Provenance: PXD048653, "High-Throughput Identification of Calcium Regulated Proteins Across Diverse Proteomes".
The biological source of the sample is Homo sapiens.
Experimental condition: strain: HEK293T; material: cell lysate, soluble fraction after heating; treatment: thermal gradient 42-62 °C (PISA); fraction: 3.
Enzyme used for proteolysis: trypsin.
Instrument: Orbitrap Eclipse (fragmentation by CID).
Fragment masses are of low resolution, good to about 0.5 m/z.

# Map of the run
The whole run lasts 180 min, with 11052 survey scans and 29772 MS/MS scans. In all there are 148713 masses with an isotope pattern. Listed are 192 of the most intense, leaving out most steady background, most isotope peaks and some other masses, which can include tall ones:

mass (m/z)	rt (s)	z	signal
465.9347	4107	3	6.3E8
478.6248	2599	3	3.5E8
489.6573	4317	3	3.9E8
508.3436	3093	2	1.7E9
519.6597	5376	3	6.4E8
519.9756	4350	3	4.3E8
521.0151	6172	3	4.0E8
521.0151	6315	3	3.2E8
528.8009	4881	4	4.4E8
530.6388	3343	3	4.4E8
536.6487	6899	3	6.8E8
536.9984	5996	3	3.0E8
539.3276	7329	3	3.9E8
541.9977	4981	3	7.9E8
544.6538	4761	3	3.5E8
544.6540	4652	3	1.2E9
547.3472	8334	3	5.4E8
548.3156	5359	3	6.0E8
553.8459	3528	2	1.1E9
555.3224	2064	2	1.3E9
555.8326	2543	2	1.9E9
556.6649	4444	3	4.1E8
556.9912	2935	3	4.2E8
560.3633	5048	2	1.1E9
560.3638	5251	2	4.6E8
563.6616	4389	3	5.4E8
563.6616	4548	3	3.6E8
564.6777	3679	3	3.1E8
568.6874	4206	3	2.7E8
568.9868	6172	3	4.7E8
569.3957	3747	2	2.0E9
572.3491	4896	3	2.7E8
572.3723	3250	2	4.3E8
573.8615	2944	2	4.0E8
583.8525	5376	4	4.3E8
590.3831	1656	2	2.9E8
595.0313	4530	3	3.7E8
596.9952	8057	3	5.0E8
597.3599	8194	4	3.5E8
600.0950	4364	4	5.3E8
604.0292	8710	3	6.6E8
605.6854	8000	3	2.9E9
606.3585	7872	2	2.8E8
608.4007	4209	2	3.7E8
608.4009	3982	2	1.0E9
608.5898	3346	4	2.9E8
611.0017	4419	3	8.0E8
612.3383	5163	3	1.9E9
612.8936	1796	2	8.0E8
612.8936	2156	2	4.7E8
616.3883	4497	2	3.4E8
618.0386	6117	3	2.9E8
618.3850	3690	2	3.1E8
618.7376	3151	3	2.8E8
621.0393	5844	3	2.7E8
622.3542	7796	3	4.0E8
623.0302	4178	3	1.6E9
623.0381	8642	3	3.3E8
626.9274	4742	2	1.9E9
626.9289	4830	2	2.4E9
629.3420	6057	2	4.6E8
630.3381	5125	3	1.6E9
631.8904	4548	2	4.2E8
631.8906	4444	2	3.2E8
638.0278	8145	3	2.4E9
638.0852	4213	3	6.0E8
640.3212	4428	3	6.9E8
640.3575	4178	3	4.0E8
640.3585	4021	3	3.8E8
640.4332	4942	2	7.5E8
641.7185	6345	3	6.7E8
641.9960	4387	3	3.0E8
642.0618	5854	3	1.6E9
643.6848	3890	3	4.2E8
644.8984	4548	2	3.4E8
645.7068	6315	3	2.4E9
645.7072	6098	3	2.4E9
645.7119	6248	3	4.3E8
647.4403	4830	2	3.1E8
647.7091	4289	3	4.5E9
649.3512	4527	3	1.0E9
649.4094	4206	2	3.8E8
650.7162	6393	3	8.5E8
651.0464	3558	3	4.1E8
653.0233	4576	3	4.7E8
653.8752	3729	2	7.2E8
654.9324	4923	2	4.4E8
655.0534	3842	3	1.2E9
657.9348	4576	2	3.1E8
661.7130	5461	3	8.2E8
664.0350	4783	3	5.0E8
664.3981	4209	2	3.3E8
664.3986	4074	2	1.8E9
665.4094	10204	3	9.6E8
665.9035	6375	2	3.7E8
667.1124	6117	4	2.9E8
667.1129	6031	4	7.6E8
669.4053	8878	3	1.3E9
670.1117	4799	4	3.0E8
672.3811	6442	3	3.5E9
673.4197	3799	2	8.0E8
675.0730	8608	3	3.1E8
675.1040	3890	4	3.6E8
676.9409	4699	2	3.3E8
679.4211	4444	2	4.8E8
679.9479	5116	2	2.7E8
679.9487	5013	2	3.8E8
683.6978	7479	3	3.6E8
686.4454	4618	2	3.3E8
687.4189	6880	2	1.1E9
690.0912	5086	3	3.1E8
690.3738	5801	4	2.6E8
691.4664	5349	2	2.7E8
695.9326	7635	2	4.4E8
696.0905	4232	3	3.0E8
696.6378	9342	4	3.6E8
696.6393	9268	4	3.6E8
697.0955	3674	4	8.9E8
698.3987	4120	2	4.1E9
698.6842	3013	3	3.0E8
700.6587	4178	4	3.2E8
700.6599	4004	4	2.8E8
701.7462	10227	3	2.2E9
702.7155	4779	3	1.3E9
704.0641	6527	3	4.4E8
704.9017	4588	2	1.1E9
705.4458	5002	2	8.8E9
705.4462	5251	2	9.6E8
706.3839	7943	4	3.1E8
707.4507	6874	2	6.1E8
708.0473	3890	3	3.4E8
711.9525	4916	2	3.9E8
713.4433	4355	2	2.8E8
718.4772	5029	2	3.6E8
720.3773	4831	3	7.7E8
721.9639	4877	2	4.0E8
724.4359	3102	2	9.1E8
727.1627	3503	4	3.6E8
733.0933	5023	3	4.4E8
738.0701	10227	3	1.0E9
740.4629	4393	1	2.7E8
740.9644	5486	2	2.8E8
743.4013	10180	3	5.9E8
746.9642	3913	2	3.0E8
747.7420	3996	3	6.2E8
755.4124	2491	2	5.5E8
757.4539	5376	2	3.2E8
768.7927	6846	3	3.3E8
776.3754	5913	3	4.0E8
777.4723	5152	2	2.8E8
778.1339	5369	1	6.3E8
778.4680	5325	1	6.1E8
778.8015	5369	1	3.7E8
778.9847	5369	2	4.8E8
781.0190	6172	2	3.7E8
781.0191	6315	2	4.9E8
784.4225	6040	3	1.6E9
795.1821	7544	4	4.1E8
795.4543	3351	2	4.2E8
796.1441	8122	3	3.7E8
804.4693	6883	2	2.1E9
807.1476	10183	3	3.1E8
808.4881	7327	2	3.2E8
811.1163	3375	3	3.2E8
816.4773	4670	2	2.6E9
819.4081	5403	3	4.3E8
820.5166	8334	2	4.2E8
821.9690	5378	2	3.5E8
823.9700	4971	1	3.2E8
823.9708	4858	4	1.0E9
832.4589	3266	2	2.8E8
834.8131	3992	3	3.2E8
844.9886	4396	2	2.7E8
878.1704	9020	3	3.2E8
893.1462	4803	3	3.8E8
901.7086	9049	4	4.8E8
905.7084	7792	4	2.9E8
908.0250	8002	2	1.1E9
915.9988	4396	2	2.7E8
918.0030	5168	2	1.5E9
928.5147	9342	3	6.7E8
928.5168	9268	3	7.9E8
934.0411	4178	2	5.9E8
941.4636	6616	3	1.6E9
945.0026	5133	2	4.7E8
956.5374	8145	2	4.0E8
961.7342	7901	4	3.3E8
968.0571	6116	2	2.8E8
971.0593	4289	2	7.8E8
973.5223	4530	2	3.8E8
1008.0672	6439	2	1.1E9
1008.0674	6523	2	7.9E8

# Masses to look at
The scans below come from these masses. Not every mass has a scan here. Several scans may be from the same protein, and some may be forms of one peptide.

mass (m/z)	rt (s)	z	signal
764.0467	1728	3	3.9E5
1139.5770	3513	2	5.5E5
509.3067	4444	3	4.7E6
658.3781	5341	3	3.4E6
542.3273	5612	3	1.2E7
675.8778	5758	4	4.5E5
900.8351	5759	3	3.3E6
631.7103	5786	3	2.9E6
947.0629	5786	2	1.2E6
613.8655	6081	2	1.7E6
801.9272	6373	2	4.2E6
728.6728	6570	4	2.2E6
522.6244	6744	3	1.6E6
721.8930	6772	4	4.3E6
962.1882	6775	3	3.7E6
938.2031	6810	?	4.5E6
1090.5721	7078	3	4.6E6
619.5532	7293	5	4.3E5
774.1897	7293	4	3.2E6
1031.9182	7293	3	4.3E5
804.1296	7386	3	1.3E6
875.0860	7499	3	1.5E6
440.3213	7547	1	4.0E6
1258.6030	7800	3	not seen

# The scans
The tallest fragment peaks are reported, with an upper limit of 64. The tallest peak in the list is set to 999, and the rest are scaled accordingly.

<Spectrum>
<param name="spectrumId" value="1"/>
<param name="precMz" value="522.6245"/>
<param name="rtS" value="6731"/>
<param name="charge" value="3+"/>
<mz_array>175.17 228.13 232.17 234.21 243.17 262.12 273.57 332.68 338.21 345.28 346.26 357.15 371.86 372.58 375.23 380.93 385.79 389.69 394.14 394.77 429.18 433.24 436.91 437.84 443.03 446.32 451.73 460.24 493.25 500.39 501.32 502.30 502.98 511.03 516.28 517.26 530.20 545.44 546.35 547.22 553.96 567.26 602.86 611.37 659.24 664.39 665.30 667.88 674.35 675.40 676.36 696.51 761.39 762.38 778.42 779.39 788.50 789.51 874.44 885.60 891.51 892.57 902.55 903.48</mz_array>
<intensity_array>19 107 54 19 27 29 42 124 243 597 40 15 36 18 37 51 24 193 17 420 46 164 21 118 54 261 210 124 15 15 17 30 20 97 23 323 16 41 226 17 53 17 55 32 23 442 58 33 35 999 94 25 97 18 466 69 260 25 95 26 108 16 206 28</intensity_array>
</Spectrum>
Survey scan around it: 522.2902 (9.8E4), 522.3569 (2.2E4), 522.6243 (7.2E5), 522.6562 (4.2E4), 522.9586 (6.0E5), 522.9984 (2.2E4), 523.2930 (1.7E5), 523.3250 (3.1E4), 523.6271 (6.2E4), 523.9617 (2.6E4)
Peptide: [+304.2071]-QLQQELEAFR
Estimated confidence: tentative, 60%
Competing matches: [+304.2071]-SLAVLTYDHSR (speculative, 5%)
Assigned peaks (best match):
511.03 y8²⁺
433.24 b1
546.35 b2
674.35 b3
696.51 b9²⁺
375.23 y3-H2O
874.44 y7-H2O
437.84 y7-H2O²⁺
547.22 b2 13C

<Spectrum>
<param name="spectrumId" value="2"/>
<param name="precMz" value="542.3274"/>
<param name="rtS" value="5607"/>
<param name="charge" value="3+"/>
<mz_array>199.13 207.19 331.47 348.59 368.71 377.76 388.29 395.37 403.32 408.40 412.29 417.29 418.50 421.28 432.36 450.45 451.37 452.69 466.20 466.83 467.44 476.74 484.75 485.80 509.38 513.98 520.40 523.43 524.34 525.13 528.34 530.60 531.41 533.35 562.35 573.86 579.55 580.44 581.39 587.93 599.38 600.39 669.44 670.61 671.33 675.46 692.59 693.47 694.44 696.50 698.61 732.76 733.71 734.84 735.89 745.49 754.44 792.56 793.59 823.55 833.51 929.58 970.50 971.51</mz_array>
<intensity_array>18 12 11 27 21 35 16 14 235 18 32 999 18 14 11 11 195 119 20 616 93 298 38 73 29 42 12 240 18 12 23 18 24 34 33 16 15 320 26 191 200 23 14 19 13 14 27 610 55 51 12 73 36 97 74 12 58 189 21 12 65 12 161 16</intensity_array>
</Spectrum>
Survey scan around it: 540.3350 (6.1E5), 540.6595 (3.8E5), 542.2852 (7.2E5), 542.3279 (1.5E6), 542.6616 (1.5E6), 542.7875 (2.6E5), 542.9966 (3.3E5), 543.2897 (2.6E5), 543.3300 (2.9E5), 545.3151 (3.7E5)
Peptide: [+304.2071]-FFPHVLEK[+304.2071]
Estimated confidence: firm, 99%
Assigned peaks:
451.37 y1
580.44 y2
693.47 y3
792.56 y4
929.58 y5
513.98 y6²⁺
599.38 b2
696.50 b3
833.51 b4
417.29 b4²⁺
466.83 b5²⁺
523.43 b6²⁺
562.35 y2-H2O
600.39 b2 13C
694.44 y3 13C
793.59 y4 13C

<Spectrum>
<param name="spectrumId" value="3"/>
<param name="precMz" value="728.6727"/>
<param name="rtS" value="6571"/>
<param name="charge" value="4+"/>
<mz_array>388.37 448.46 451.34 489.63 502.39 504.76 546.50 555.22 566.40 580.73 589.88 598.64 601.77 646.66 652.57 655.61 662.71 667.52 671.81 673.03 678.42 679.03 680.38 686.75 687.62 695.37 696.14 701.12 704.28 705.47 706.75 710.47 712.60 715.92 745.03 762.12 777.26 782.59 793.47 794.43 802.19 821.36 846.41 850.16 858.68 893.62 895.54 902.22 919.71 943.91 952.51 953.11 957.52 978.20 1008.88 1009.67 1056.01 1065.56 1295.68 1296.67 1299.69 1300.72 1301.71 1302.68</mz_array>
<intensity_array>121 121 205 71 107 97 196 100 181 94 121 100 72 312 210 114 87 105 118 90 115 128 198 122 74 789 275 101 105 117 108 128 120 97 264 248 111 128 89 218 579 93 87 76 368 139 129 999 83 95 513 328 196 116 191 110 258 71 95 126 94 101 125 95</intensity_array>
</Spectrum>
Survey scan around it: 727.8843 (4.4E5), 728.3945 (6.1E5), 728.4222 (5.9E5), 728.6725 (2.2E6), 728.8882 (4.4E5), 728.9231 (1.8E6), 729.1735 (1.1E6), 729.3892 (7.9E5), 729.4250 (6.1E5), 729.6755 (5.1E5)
Peptide: IDFSK[+304.2071]LTSLNVK[+304.2071]YNNDK[+304.2071]
Estimated confidence: firm, 99%
Assigned peaks:
451.34 y1
566.40 y2
680.38 y3
794.43 y4
957.52 y5
695.37 y6²⁺
802.19 y8²⁺
858.68 y9²⁺
902.22 y10²⁺
601.77 y10³⁺
952.51 y11²⁺
895.54 b5
448.46 b5²⁺
655.61 b9²⁺
712.60 b10²⁺
762.12 b11²⁺
978.20 b12²⁺
589.88 b8-H2O²⁺
646.66 b9-H2O²⁺ or b12-H2O³⁺
745.03 y7²⁺ or b14³⁺

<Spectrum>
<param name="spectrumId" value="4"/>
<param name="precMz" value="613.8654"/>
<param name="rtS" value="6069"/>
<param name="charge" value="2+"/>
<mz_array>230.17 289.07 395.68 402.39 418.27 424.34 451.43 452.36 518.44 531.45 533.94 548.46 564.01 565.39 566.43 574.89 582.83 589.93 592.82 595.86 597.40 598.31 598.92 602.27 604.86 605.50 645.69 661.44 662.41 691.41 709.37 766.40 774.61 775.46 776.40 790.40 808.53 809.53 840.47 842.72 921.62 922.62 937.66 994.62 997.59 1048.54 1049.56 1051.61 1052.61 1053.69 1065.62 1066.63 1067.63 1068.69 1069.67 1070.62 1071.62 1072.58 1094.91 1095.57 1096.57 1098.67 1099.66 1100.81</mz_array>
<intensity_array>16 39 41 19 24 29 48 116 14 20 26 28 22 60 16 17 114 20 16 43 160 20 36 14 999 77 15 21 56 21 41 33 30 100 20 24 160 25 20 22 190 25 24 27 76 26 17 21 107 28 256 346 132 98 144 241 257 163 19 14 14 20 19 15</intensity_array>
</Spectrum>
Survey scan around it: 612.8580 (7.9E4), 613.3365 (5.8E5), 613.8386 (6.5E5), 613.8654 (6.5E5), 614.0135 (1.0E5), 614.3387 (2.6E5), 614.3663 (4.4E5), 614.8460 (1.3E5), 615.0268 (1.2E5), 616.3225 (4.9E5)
Peptide: [+304.2071]-FLGSVIMR
Estimated confidence: firm, 99%
Assigned peaks:
662.41 y6
775.46 y7
452.36 b1
565.39 b2
709.37 b4
808.53 b5
921.62 b6
1052.61 b7
289.07 y2-NH3
691.41 b4-H2O
424.34 a1
604.86 precursor-H2O²⁺
566.43 b2 13C
776.40 y7 13C
809.53 b5 13C
922.62 b6 13C
1053.69 b7 13C

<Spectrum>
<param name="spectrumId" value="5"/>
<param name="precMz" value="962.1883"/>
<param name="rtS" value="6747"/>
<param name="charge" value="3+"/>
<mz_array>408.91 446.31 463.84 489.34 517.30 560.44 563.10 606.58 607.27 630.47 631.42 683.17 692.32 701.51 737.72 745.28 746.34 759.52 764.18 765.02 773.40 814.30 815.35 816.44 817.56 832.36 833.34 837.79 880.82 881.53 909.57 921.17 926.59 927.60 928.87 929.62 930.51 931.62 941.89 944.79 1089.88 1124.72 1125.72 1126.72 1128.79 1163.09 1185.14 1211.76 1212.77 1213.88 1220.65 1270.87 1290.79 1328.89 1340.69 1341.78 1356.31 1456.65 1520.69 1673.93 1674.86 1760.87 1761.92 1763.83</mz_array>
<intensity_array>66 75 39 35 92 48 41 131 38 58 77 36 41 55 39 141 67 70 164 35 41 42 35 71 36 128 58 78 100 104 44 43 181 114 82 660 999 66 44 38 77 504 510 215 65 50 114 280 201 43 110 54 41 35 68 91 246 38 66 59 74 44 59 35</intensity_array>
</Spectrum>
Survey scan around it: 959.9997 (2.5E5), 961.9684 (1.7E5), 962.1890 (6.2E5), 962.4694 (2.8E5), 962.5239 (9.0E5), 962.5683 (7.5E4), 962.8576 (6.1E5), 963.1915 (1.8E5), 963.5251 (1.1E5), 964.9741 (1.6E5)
Peptide: [+304.2071]-ALAAQGLPVSC[+57.0215]TAESPTPQALATGIR
Estimated confidence: firm, 99%
Assigned peaks:
446.31 y4
517.30 y5
630.47 y6
701.51 y7
926.59 y9
463.84 y9²⁺
1124.72 y11
1211.76 y12
606.58 y12²⁺
1340.69 y13
1163.09 y23²⁺
489.34 b2
560.44 b3
631.42 b4
759.52 b5
816.44 b6
1125.72 b9
1673.93 b14
1760.87 b15
1270.87 b23²⁺
909.57 y9-NH3
764.18 b13-H2O²⁺
880.82 y17²⁺ or b15²⁺
929.62 b7 or b16²⁺
817.56 b6 13C
927.60 y9 13C
1126.72 b9 13C
1674.86 b14 13C
1761.92 b15 13C

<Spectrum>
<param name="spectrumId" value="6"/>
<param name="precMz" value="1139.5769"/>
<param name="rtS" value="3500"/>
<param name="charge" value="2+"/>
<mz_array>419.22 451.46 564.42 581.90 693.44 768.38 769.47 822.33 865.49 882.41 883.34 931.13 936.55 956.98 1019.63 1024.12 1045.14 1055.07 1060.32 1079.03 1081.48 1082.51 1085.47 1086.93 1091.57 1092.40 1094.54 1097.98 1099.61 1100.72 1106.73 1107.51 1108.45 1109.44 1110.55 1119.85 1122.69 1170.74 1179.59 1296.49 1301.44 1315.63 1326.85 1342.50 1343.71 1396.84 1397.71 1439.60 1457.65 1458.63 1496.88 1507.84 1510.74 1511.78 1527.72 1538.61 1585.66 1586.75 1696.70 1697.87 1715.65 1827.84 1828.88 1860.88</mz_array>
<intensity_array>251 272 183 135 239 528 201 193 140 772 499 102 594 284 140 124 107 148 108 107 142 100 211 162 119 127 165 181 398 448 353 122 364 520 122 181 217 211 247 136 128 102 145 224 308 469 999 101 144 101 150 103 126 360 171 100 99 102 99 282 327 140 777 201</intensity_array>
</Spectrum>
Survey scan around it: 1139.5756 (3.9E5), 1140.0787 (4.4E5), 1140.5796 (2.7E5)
Peptide: [+304.2071]-NYGENPEAYNEELK[+304.2071]
Estimated confidence: firm, 99%
Assigned peaks:
451.46 y1
564.42 y2
693.44 y3
936.55 y5
1099.61 y6
1170.74 y7
1396.84 y9
1510.74 y10
419.22 b1
768.38 b4
882.41 b5
1108.45 b7
1179.59 b8
1342.50 b9
1585.66 b11
1827.84 b13
865.49 b5-NH3
1091.57 b7-NH3
1439.60 b10-NH3
1696.70 b12-H2O or y12
769.47 b4 13C
883.34 b5 13C
1586.75 b11 13C

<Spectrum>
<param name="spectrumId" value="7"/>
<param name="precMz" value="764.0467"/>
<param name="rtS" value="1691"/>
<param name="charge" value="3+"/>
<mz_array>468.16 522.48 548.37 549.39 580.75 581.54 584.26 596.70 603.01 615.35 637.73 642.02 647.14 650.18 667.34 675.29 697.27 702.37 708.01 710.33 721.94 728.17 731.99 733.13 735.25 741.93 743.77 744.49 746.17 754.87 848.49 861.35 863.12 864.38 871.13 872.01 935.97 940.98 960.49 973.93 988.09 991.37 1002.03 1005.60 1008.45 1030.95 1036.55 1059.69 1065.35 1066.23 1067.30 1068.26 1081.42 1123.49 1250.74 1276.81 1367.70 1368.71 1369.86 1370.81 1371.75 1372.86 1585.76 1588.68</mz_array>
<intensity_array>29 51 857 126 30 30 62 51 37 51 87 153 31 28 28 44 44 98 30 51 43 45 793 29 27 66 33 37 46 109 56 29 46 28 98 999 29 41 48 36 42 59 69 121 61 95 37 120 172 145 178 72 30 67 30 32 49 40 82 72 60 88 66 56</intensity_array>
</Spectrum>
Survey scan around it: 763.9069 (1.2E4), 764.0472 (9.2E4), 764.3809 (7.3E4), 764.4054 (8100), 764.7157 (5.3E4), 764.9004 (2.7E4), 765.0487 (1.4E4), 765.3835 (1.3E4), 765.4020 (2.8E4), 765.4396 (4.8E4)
Peptide: [+304.2071]-DAK[+304.2071]EDDC[+57.0215]GQDPYIR
Estimated confidence: firm, 99%
Assigned peaks:
548.37 y4
848.49 y7
1008.45 y8
1123.49 y9
1367.70 y11
935.97 y13²⁺
642.02 b6²⁺
721.94 b7²⁺
872.01 b10²⁺
1002.03 b12²⁺
549.39 y4 13C
1368.71 y11 13C

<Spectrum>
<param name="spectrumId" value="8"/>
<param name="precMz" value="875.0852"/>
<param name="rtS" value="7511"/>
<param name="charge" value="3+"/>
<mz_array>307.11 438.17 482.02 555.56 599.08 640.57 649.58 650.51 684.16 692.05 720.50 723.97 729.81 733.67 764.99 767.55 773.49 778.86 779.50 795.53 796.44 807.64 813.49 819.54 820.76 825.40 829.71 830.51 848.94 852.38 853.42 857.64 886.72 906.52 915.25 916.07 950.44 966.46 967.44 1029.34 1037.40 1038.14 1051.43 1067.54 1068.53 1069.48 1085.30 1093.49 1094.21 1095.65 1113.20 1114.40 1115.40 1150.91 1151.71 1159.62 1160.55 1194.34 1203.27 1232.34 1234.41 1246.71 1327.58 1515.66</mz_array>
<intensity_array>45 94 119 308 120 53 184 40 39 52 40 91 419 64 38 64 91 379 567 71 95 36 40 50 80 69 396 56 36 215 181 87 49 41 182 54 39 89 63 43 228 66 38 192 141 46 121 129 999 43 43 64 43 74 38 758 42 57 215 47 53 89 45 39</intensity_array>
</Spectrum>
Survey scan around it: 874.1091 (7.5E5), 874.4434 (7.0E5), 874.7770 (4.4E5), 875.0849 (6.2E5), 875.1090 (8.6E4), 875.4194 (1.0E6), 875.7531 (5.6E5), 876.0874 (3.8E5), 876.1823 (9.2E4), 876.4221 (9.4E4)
Peptide: [+304.2071]-RGSDELFSTC[+57.0215]VTNGPFIMSSN
Estimated confidence: firm, 99%
Assigned peaks:
307.11 y3
438.17 y4
795.53 y7
852.38 y8
966.46 y9
1067.54 y10
720.50 b4
482.02 b6²⁺
555.56 b7²⁺
599.08 b8²⁺
649.58 b9²⁺
729.81 b10²⁺
778.86 b11²⁺
829.71 b12²⁺
886.72 b13²⁺
915.25 b14²⁺
1037.40 b16²⁺
1093.49 b17²⁺
967.44 y9 13C
1068.53 y10 13C

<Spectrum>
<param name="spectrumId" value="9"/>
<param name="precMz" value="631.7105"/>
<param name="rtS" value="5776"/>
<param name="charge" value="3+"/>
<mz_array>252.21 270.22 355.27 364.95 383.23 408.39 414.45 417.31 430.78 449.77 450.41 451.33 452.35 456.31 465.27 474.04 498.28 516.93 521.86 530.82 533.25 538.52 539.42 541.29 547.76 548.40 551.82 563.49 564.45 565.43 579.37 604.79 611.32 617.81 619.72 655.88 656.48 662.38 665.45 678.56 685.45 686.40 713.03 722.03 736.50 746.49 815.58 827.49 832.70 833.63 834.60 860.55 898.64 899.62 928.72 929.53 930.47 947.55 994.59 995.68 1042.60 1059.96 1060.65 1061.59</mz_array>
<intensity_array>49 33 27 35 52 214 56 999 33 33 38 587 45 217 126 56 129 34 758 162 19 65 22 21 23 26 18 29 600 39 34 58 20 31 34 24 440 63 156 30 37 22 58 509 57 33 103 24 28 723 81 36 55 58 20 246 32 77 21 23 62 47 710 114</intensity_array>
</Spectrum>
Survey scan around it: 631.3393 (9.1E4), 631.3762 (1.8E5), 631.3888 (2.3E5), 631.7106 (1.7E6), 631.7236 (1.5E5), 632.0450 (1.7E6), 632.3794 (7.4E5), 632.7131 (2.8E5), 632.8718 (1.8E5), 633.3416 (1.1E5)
Peptide: [+304.2071]-EIDPTSIPTAIK[+304.2071]
Estimated confidence: firm, 99%
Assigned peaks:
451.33 y1
564.45 y2
736.50 y4
833.63 y5
417.31 y5²⁺
474.04 y6²⁺
662.38 b3
860.55 b5
947.55 b6
1060.65 b7
530.82 b7²⁺
579.37 b8²⁺
722.03 b11²⁺
815.58 y5-H2O
929.53 b6-H2O
1042.60 b7-H2O
521.86 b7-H2O²⁺
656.48 b10-H2O²⁺
452.35 y1 13C
565.43 y2 13C
834.60 y5 13C
930.47 b6-H2O 13C
1061.59 b7 13C

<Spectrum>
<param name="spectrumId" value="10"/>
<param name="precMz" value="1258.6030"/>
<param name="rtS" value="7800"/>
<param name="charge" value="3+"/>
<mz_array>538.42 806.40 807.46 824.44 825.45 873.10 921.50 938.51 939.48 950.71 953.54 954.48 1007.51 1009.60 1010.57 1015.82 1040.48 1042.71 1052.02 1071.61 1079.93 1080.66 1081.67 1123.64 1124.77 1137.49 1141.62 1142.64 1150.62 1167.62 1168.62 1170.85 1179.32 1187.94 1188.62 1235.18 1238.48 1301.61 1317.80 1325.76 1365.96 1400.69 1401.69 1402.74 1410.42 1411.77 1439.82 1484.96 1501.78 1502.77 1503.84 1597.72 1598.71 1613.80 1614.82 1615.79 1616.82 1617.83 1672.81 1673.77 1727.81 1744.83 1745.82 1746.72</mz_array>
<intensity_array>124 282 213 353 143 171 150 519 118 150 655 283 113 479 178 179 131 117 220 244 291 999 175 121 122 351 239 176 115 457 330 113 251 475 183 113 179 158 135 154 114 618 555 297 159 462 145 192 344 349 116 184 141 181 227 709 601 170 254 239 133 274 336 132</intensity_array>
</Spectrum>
Peptide: [+304.2071]-GSDELFSTC[+57.0215]VTNGPFIMSSNSASAANGNDSK[+304.2071]
Estimated confidence: firm, 99%
Assigned peaks:
538.42 y2
824.44 y5
938.51 y6
1009.60 y7
1080.66 y8
1167.62 y9
1325.76 y11
1439.82 y12
1613.80 y14
1744.83 y15
873.10 y15²⁺
1079.93 y19²⁺
1137.49 y20²⁺
1187.94 y21²⁺
1484.96 y26²⁺
806.40 b5
953.54 b6
1040.48 b7
1141.62 b8
1301.61 b9
1400.69 b10
1501.78 b11
1615.79 b12
1672.81 b13
1015.82 b16²⁺
1124.77 b18²⁺
921.50 y6-NH3
1150.62 y9-NH3
1727.81 y15-NH3
1042.71 y18-H2O²⁺
1123.64 b8-H2O
1597.72 b12-H2O or y28-NH3²⁺
825.45 y5 13C
939.48 y6 13C
954.48 b6 13C
1010.57 y7 13C
1081.67 y8 13C
1142.64 b8 13C
1168.62 y9 13C
1401.69 b10 13C
1502.77 b11 13C
1614.82 y14 13C
1616.82 b12 13C
1673.77 b13 13C
1745.82 y15 13C

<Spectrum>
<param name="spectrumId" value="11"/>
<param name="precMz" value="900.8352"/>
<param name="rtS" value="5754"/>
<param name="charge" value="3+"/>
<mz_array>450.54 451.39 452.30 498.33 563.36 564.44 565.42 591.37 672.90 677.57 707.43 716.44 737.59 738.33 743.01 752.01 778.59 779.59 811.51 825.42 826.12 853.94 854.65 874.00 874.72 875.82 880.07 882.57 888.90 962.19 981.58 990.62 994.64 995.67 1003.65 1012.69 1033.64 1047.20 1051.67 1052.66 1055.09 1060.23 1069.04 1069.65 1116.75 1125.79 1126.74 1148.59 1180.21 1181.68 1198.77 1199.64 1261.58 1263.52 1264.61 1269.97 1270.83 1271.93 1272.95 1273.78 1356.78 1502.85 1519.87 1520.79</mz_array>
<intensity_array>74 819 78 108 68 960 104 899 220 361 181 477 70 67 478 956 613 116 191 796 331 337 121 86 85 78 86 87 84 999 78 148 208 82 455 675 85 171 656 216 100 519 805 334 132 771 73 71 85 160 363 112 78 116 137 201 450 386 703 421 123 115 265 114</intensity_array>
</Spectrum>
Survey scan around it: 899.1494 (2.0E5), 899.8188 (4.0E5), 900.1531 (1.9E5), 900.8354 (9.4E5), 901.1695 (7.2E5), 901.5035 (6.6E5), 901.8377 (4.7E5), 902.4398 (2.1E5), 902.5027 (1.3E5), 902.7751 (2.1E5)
Peptide: [+304.2071]-K[+304.2071]EEADYSAFGTDTLIK[+304.2071]
Estimated confidence: firm, 99%
Assigned peaks:
451.39 y1
564.44 y2
677.57 y3
778.59 y4
994.64 y6
1051.67 y7
1198.77 y8
1356.78 y10
1519.87 y11
737.59 b1
1181.68 b5
591.37 b5²⁺
672.90 b6²⁺
716.44 b7²⁺
1502.85 b8
752.01 b8²⁺
825.42 b9²⁺
962.19 b12²⁺
1012.69 b13²⁺
1069.04 b14²⁺
1125.79 b15²⁺
1033.64 y7-H2O
743.01 b8-H2O²⁺
1003.65 b13-H2O²⁺
1060.23 b14-H2O²⁺
1116.75 b15-H2O²⁺
853.94 b10²⁺ or y13²⁺
452.30 y1 13C
565.42 y2 13C
779.59 y4 13C
1052.66 y7 13C
1199.64 y8 13C
1520.79 y11 13C

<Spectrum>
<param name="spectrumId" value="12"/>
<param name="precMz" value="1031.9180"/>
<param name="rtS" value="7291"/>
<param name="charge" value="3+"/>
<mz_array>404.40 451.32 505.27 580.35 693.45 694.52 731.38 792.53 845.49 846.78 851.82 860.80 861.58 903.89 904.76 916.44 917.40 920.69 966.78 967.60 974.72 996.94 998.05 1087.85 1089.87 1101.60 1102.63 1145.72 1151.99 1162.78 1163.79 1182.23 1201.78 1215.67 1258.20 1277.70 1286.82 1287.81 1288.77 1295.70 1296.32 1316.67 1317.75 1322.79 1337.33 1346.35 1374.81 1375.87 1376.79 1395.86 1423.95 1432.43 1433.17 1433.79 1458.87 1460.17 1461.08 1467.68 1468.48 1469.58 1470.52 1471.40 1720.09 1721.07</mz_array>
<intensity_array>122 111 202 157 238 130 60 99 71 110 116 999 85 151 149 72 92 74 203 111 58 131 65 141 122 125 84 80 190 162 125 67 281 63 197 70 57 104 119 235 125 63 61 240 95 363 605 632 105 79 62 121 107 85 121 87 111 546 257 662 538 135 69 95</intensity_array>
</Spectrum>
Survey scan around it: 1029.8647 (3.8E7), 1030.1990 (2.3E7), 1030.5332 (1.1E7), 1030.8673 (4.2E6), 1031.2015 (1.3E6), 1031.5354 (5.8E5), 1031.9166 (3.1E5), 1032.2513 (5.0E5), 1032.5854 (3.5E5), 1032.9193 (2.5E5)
Peptide: [+304.2071]-VTPENAGQWK[+304.2071]PDELQVLEK[+304.2071]
Estimated confidence: firm, 99%
Assigned peaks:
451.32 y1
580.35 y2
693.45 y3
792.53 y4
920.69 y5
1162.78 y7
1277.70 y8
1374.81 y9
903.89 y10²⁺
996.94 y11²⁺
1089.87 y13²⁺
1182.23 y15²⁺
1295.70 y17²⁺
404.40 b1
505.27 b2
731.38 b4
845.49 b5
916.44 b6
1101.60 b8
1287.81 b9
1720.09 b10
860.80 b10²⁺
966.78 b12²⁺
1087.85 b14²⁺
1151.99 b15²⁺
1145.72 y7-NH3
694.52 y3 13C
1102.63 b8 13C
1163.79 y7 13C
1375.87 y9 13C

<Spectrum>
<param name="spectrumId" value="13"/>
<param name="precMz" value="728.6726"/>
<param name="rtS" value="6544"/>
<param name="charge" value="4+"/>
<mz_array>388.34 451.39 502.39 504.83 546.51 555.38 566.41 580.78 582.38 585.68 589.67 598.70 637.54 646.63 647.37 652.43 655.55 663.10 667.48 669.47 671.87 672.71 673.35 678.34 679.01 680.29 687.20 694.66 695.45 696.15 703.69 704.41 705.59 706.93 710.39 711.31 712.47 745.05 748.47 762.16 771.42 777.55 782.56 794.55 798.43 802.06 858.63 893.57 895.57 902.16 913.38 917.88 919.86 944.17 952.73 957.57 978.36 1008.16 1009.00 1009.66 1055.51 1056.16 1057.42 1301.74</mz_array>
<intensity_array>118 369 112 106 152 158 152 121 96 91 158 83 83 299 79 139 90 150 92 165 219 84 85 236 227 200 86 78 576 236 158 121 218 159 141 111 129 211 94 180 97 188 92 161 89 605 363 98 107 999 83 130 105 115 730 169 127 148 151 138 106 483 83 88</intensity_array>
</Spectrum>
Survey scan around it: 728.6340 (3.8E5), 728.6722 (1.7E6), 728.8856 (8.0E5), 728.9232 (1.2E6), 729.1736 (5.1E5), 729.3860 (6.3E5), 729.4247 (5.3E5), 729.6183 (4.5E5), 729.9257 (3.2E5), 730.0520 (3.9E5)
Same precursor as scan 3 and at about the same time. The peaks in common include scan 3's y3, y4, y5, y6²⁺, y8²⁺, y9²⁺, y10²⁺ and y11²⁺.
Peptide: IDFSK[+304.2071]LTSLNVK[+304.2071]YNNDK[+304.2071]
Estimated confidence: firm, 99%
Assigned peaks:
451.39 y1
566.41 y2
680.29 y3
794.55 y4
957.57 y5
695.45 y6²⁺
802.06 y8²⁺
858.63 y9²⁺
902.16 y10²⁺
952.73 y11²⁺
673.35 y12³⁺
895.57 b5
504.83 b6²⁺
555.38 b7²⁺
655.55 b9²⁺
712.47 b10²⁺
762.16 b11²⁺
978.36 b12²⁺
647.37 b9-NH3²⁺
745.05 y7²⁺ or b14³⁺

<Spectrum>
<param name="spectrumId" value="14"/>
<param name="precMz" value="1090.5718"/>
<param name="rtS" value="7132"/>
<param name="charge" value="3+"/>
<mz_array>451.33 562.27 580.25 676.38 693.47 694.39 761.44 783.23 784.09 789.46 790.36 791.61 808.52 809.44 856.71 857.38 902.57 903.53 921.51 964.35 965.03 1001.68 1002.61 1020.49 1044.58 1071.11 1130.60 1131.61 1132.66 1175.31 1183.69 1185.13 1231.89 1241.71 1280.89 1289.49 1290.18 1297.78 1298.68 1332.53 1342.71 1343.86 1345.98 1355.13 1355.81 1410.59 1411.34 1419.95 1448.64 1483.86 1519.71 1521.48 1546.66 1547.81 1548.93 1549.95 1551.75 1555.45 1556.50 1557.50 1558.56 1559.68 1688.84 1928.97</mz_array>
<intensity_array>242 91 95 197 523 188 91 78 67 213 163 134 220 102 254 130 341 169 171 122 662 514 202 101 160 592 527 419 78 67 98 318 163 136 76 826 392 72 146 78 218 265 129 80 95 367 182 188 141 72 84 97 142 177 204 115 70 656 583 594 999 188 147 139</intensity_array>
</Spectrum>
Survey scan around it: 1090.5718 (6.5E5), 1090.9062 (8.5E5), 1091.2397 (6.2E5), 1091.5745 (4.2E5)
Peptide: [+304.2071]-QENILVEPDTDEQRDYVIDLEK[+304.2071]
Estimated confidence: firm, 99%
Assigned peaks:
451.33 y1
580.25 y2
693.47 y3
808.52 y4
921.51 y5
1183.69 y7
1298.68 y8
856.71 y11²⁺
964.35 y13²⁺
1297.78 y19²⁺
1355.13 y20²⁺
562.27 b2
676.38 b3
789.46 b4
902.57 b5
1001.68 b6
1130.60 b7
1342.71 b9
1175.31 b17²⁺
1231.89 b18²⁺
1289.49 b19²⁺
1410.59 b21²⁺
761.44 a4
1345.98 b20²⁺ or y20-H2O²⁺
694.39 y3 13C
809.44 y4 13C
1131.61 b7 13C

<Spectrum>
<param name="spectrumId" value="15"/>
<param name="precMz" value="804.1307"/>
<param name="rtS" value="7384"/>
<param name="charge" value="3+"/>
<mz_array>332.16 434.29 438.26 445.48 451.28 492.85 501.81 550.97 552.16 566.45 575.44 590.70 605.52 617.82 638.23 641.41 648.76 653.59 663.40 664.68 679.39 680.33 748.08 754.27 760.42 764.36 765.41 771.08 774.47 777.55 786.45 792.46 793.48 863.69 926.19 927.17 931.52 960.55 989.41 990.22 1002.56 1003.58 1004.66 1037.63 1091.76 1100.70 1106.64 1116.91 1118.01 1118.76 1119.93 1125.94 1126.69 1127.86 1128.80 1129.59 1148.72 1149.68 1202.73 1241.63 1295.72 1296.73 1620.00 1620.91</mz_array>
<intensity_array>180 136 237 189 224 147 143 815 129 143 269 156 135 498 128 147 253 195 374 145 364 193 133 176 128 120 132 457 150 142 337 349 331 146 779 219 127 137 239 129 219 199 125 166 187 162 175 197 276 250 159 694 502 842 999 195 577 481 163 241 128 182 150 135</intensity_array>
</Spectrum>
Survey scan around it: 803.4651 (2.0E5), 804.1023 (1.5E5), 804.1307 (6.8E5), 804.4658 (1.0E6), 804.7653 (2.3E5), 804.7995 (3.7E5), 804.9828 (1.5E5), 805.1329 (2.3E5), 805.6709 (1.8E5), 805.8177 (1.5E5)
Peptide: [+304.2071]-ESSALPLLFPC[+57.0215]GNLK[+304.2071]R
Estimated confidence: good, 90%
Assigned peaks:
1148.72 y7
1295.72 y8
648.76 y8²⁺
989.41 y15²⁺
434.29 b1
679.39 b4
792.46 b5
1002.56 b7
760.42 b11²⁺
1118.76 b15²⁺
774.47 b5-H2O
680.33 b4 13C
1149.68 y7 13C

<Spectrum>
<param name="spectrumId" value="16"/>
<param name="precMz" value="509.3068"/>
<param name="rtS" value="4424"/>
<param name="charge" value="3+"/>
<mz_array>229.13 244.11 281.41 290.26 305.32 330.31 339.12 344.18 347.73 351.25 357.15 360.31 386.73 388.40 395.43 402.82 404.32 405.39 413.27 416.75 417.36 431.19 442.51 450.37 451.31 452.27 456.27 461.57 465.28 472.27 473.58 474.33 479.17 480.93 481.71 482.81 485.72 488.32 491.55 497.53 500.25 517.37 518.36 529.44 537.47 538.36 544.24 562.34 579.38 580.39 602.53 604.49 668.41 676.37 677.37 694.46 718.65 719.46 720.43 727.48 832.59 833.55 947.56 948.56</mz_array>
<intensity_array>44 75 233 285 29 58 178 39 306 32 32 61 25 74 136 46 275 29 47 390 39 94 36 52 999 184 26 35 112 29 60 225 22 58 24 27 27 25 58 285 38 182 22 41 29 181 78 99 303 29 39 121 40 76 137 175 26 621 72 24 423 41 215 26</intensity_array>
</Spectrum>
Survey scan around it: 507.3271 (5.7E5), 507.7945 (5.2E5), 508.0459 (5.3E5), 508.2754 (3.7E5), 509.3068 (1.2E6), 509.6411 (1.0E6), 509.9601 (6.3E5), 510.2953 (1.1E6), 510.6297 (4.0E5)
Peptide: [+304.2071]-VLSDLDQK[+304.2071]
Estimated confidence: firm, 99%
Assigned peaks:
451.31 y1
579.38 y2
290.26 y2²⁺
694.46 y3
347.73 y3²⁺
517.37 b2
604.49 b3
719.46 b4
360.31 b4²⁺
832.59 b5
416.75 b5²⁺
947.56 b6
474.33 b6²⁺
538.36 b7²⁺
677.37 y3-NH3
395.43 y4-H2O²⁺
465.28 b6-H2O²⁺
404.32 b1 or y4²⁺
452.27 y1 13C
518.36 b2 13C
580.39 y2 13C
720.43 b4 13C
833.55 b5 13C
948.56 b6 13C

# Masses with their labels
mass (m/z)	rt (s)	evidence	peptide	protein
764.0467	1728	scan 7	[+304.2071]-DAK[+304.2071]EDDC[+57.0215]GQDPYIR	Mgu
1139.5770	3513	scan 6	[+304.2071]-NYGENPEAYNEELK[+304.2071]	PTPN23
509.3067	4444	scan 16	[+304.2071]-VLSDLDQK[+304.2071]	PTPN23
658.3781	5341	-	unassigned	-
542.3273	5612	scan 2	[+304.2071]-FFPHVLEK[+304.2071]	GINS4
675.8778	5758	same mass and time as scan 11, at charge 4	[+304.2071]-K[+304.2071]EEADYSAFGTDTLIK[+304.2071]	PARD6B
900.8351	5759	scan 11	[+304.2071]-K[+304.2071]EEADYSAFGTDTLIK[+304.2071]	PARD6B
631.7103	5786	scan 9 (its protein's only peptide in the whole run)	[+304.2071]-EIDPTSIPTAIK[+304.2071]	RSRC1 (rests on one peptide)
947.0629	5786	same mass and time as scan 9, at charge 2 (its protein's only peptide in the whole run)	[+304.2071]-EIDPTSIPTAIK[+304.2071]	RSRC1 (rests on one peptide)
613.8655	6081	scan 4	[+304.2071]-FLGSVIMR	MED14
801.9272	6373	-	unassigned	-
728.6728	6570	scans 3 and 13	IDFSK[+304.2071]LTSLNVK[+304.2071]YNNDK[+304.2071]	PTBP1 (or a close relative)
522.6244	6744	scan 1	[+304.2071]-QLQQELEAFR (uncertain)	PTPN23, if the peptide is right
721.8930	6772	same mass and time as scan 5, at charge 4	[+304.2071]-ALAAQGLPVSC[+57.0215]TAESPTPQALATGIR	Mgu
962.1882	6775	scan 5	[+304.2071]-ALAAQGLPVSC[+57.0215]TAESPTPQALATGIR	Mgu
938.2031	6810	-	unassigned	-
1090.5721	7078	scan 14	[+304.2071]-QENILVEPDTDEQRDYVIDLEK[+304.2071]	GINS4
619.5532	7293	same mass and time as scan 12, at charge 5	[+304.2071]-VTPENAGQWK[+304.2071]PDELQVLEK[+304.2071]	MED14
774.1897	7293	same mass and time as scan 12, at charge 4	[+304.2071]-VTPENAGQWK[+304.2071]PDELQVLEK[+304.2071]	MED14
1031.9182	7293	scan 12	[+304.2071]-VTPENAGQWK[+304.2071]PDELQVLEK[+304.2071]	MED14
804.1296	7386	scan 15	[+304.2071]-ESSALPLLFPC[+57.0215]GNLK[+304.2071]R	Mgu
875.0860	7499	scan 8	[+304.2071]-RGSDELFSTC[+57.0215]VTNGPFIMSSN	PTBP1
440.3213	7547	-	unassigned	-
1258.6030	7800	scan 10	[+304.2071]-GSDELFSTC[+57.0215]VTNGPFIMSSNSASAANGNDSK[+304.2071]	PTBP1

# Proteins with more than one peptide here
- Scans 2 and 14: 2 peptides of DNA replication complex GINS protein SLD5 (GINS4, Q9BRT9). These scans cover residues 103-110 and 179-200 of its 223 residues.
- Scans 3, 8, 10 and 13: 3 peptides of Polypyrimidine tract-binding protein 1 (PTBP1, P26599). These scans cover residues 14-45 and 255-271 of its 557 residues. 1 of the peptides could also come from a close relative.
- Scans 4 and 12: 2 peptides of Mediator of RNA polymerase II transcription subunit 14 (MED14, O60244). These scans cover residues 1210-1217 and 1265-1283 of its 1454 residues.
- Scans 5, 7 and 15: 3 peptides of Uroporphyrinogen-III synthase (Mgu, P10746). These scans cover residues 8-21, 133-148 and 231-256 of its 265 residues.
- Scans 6 and 16: 2 peptides of Tyrosine-protein phosphatase non-receptor type 23 (PTPN23, Q9H3S7). These scans cover residues 33-46 and 643-650 of its 1636 residues. Scan 1 may belong here too.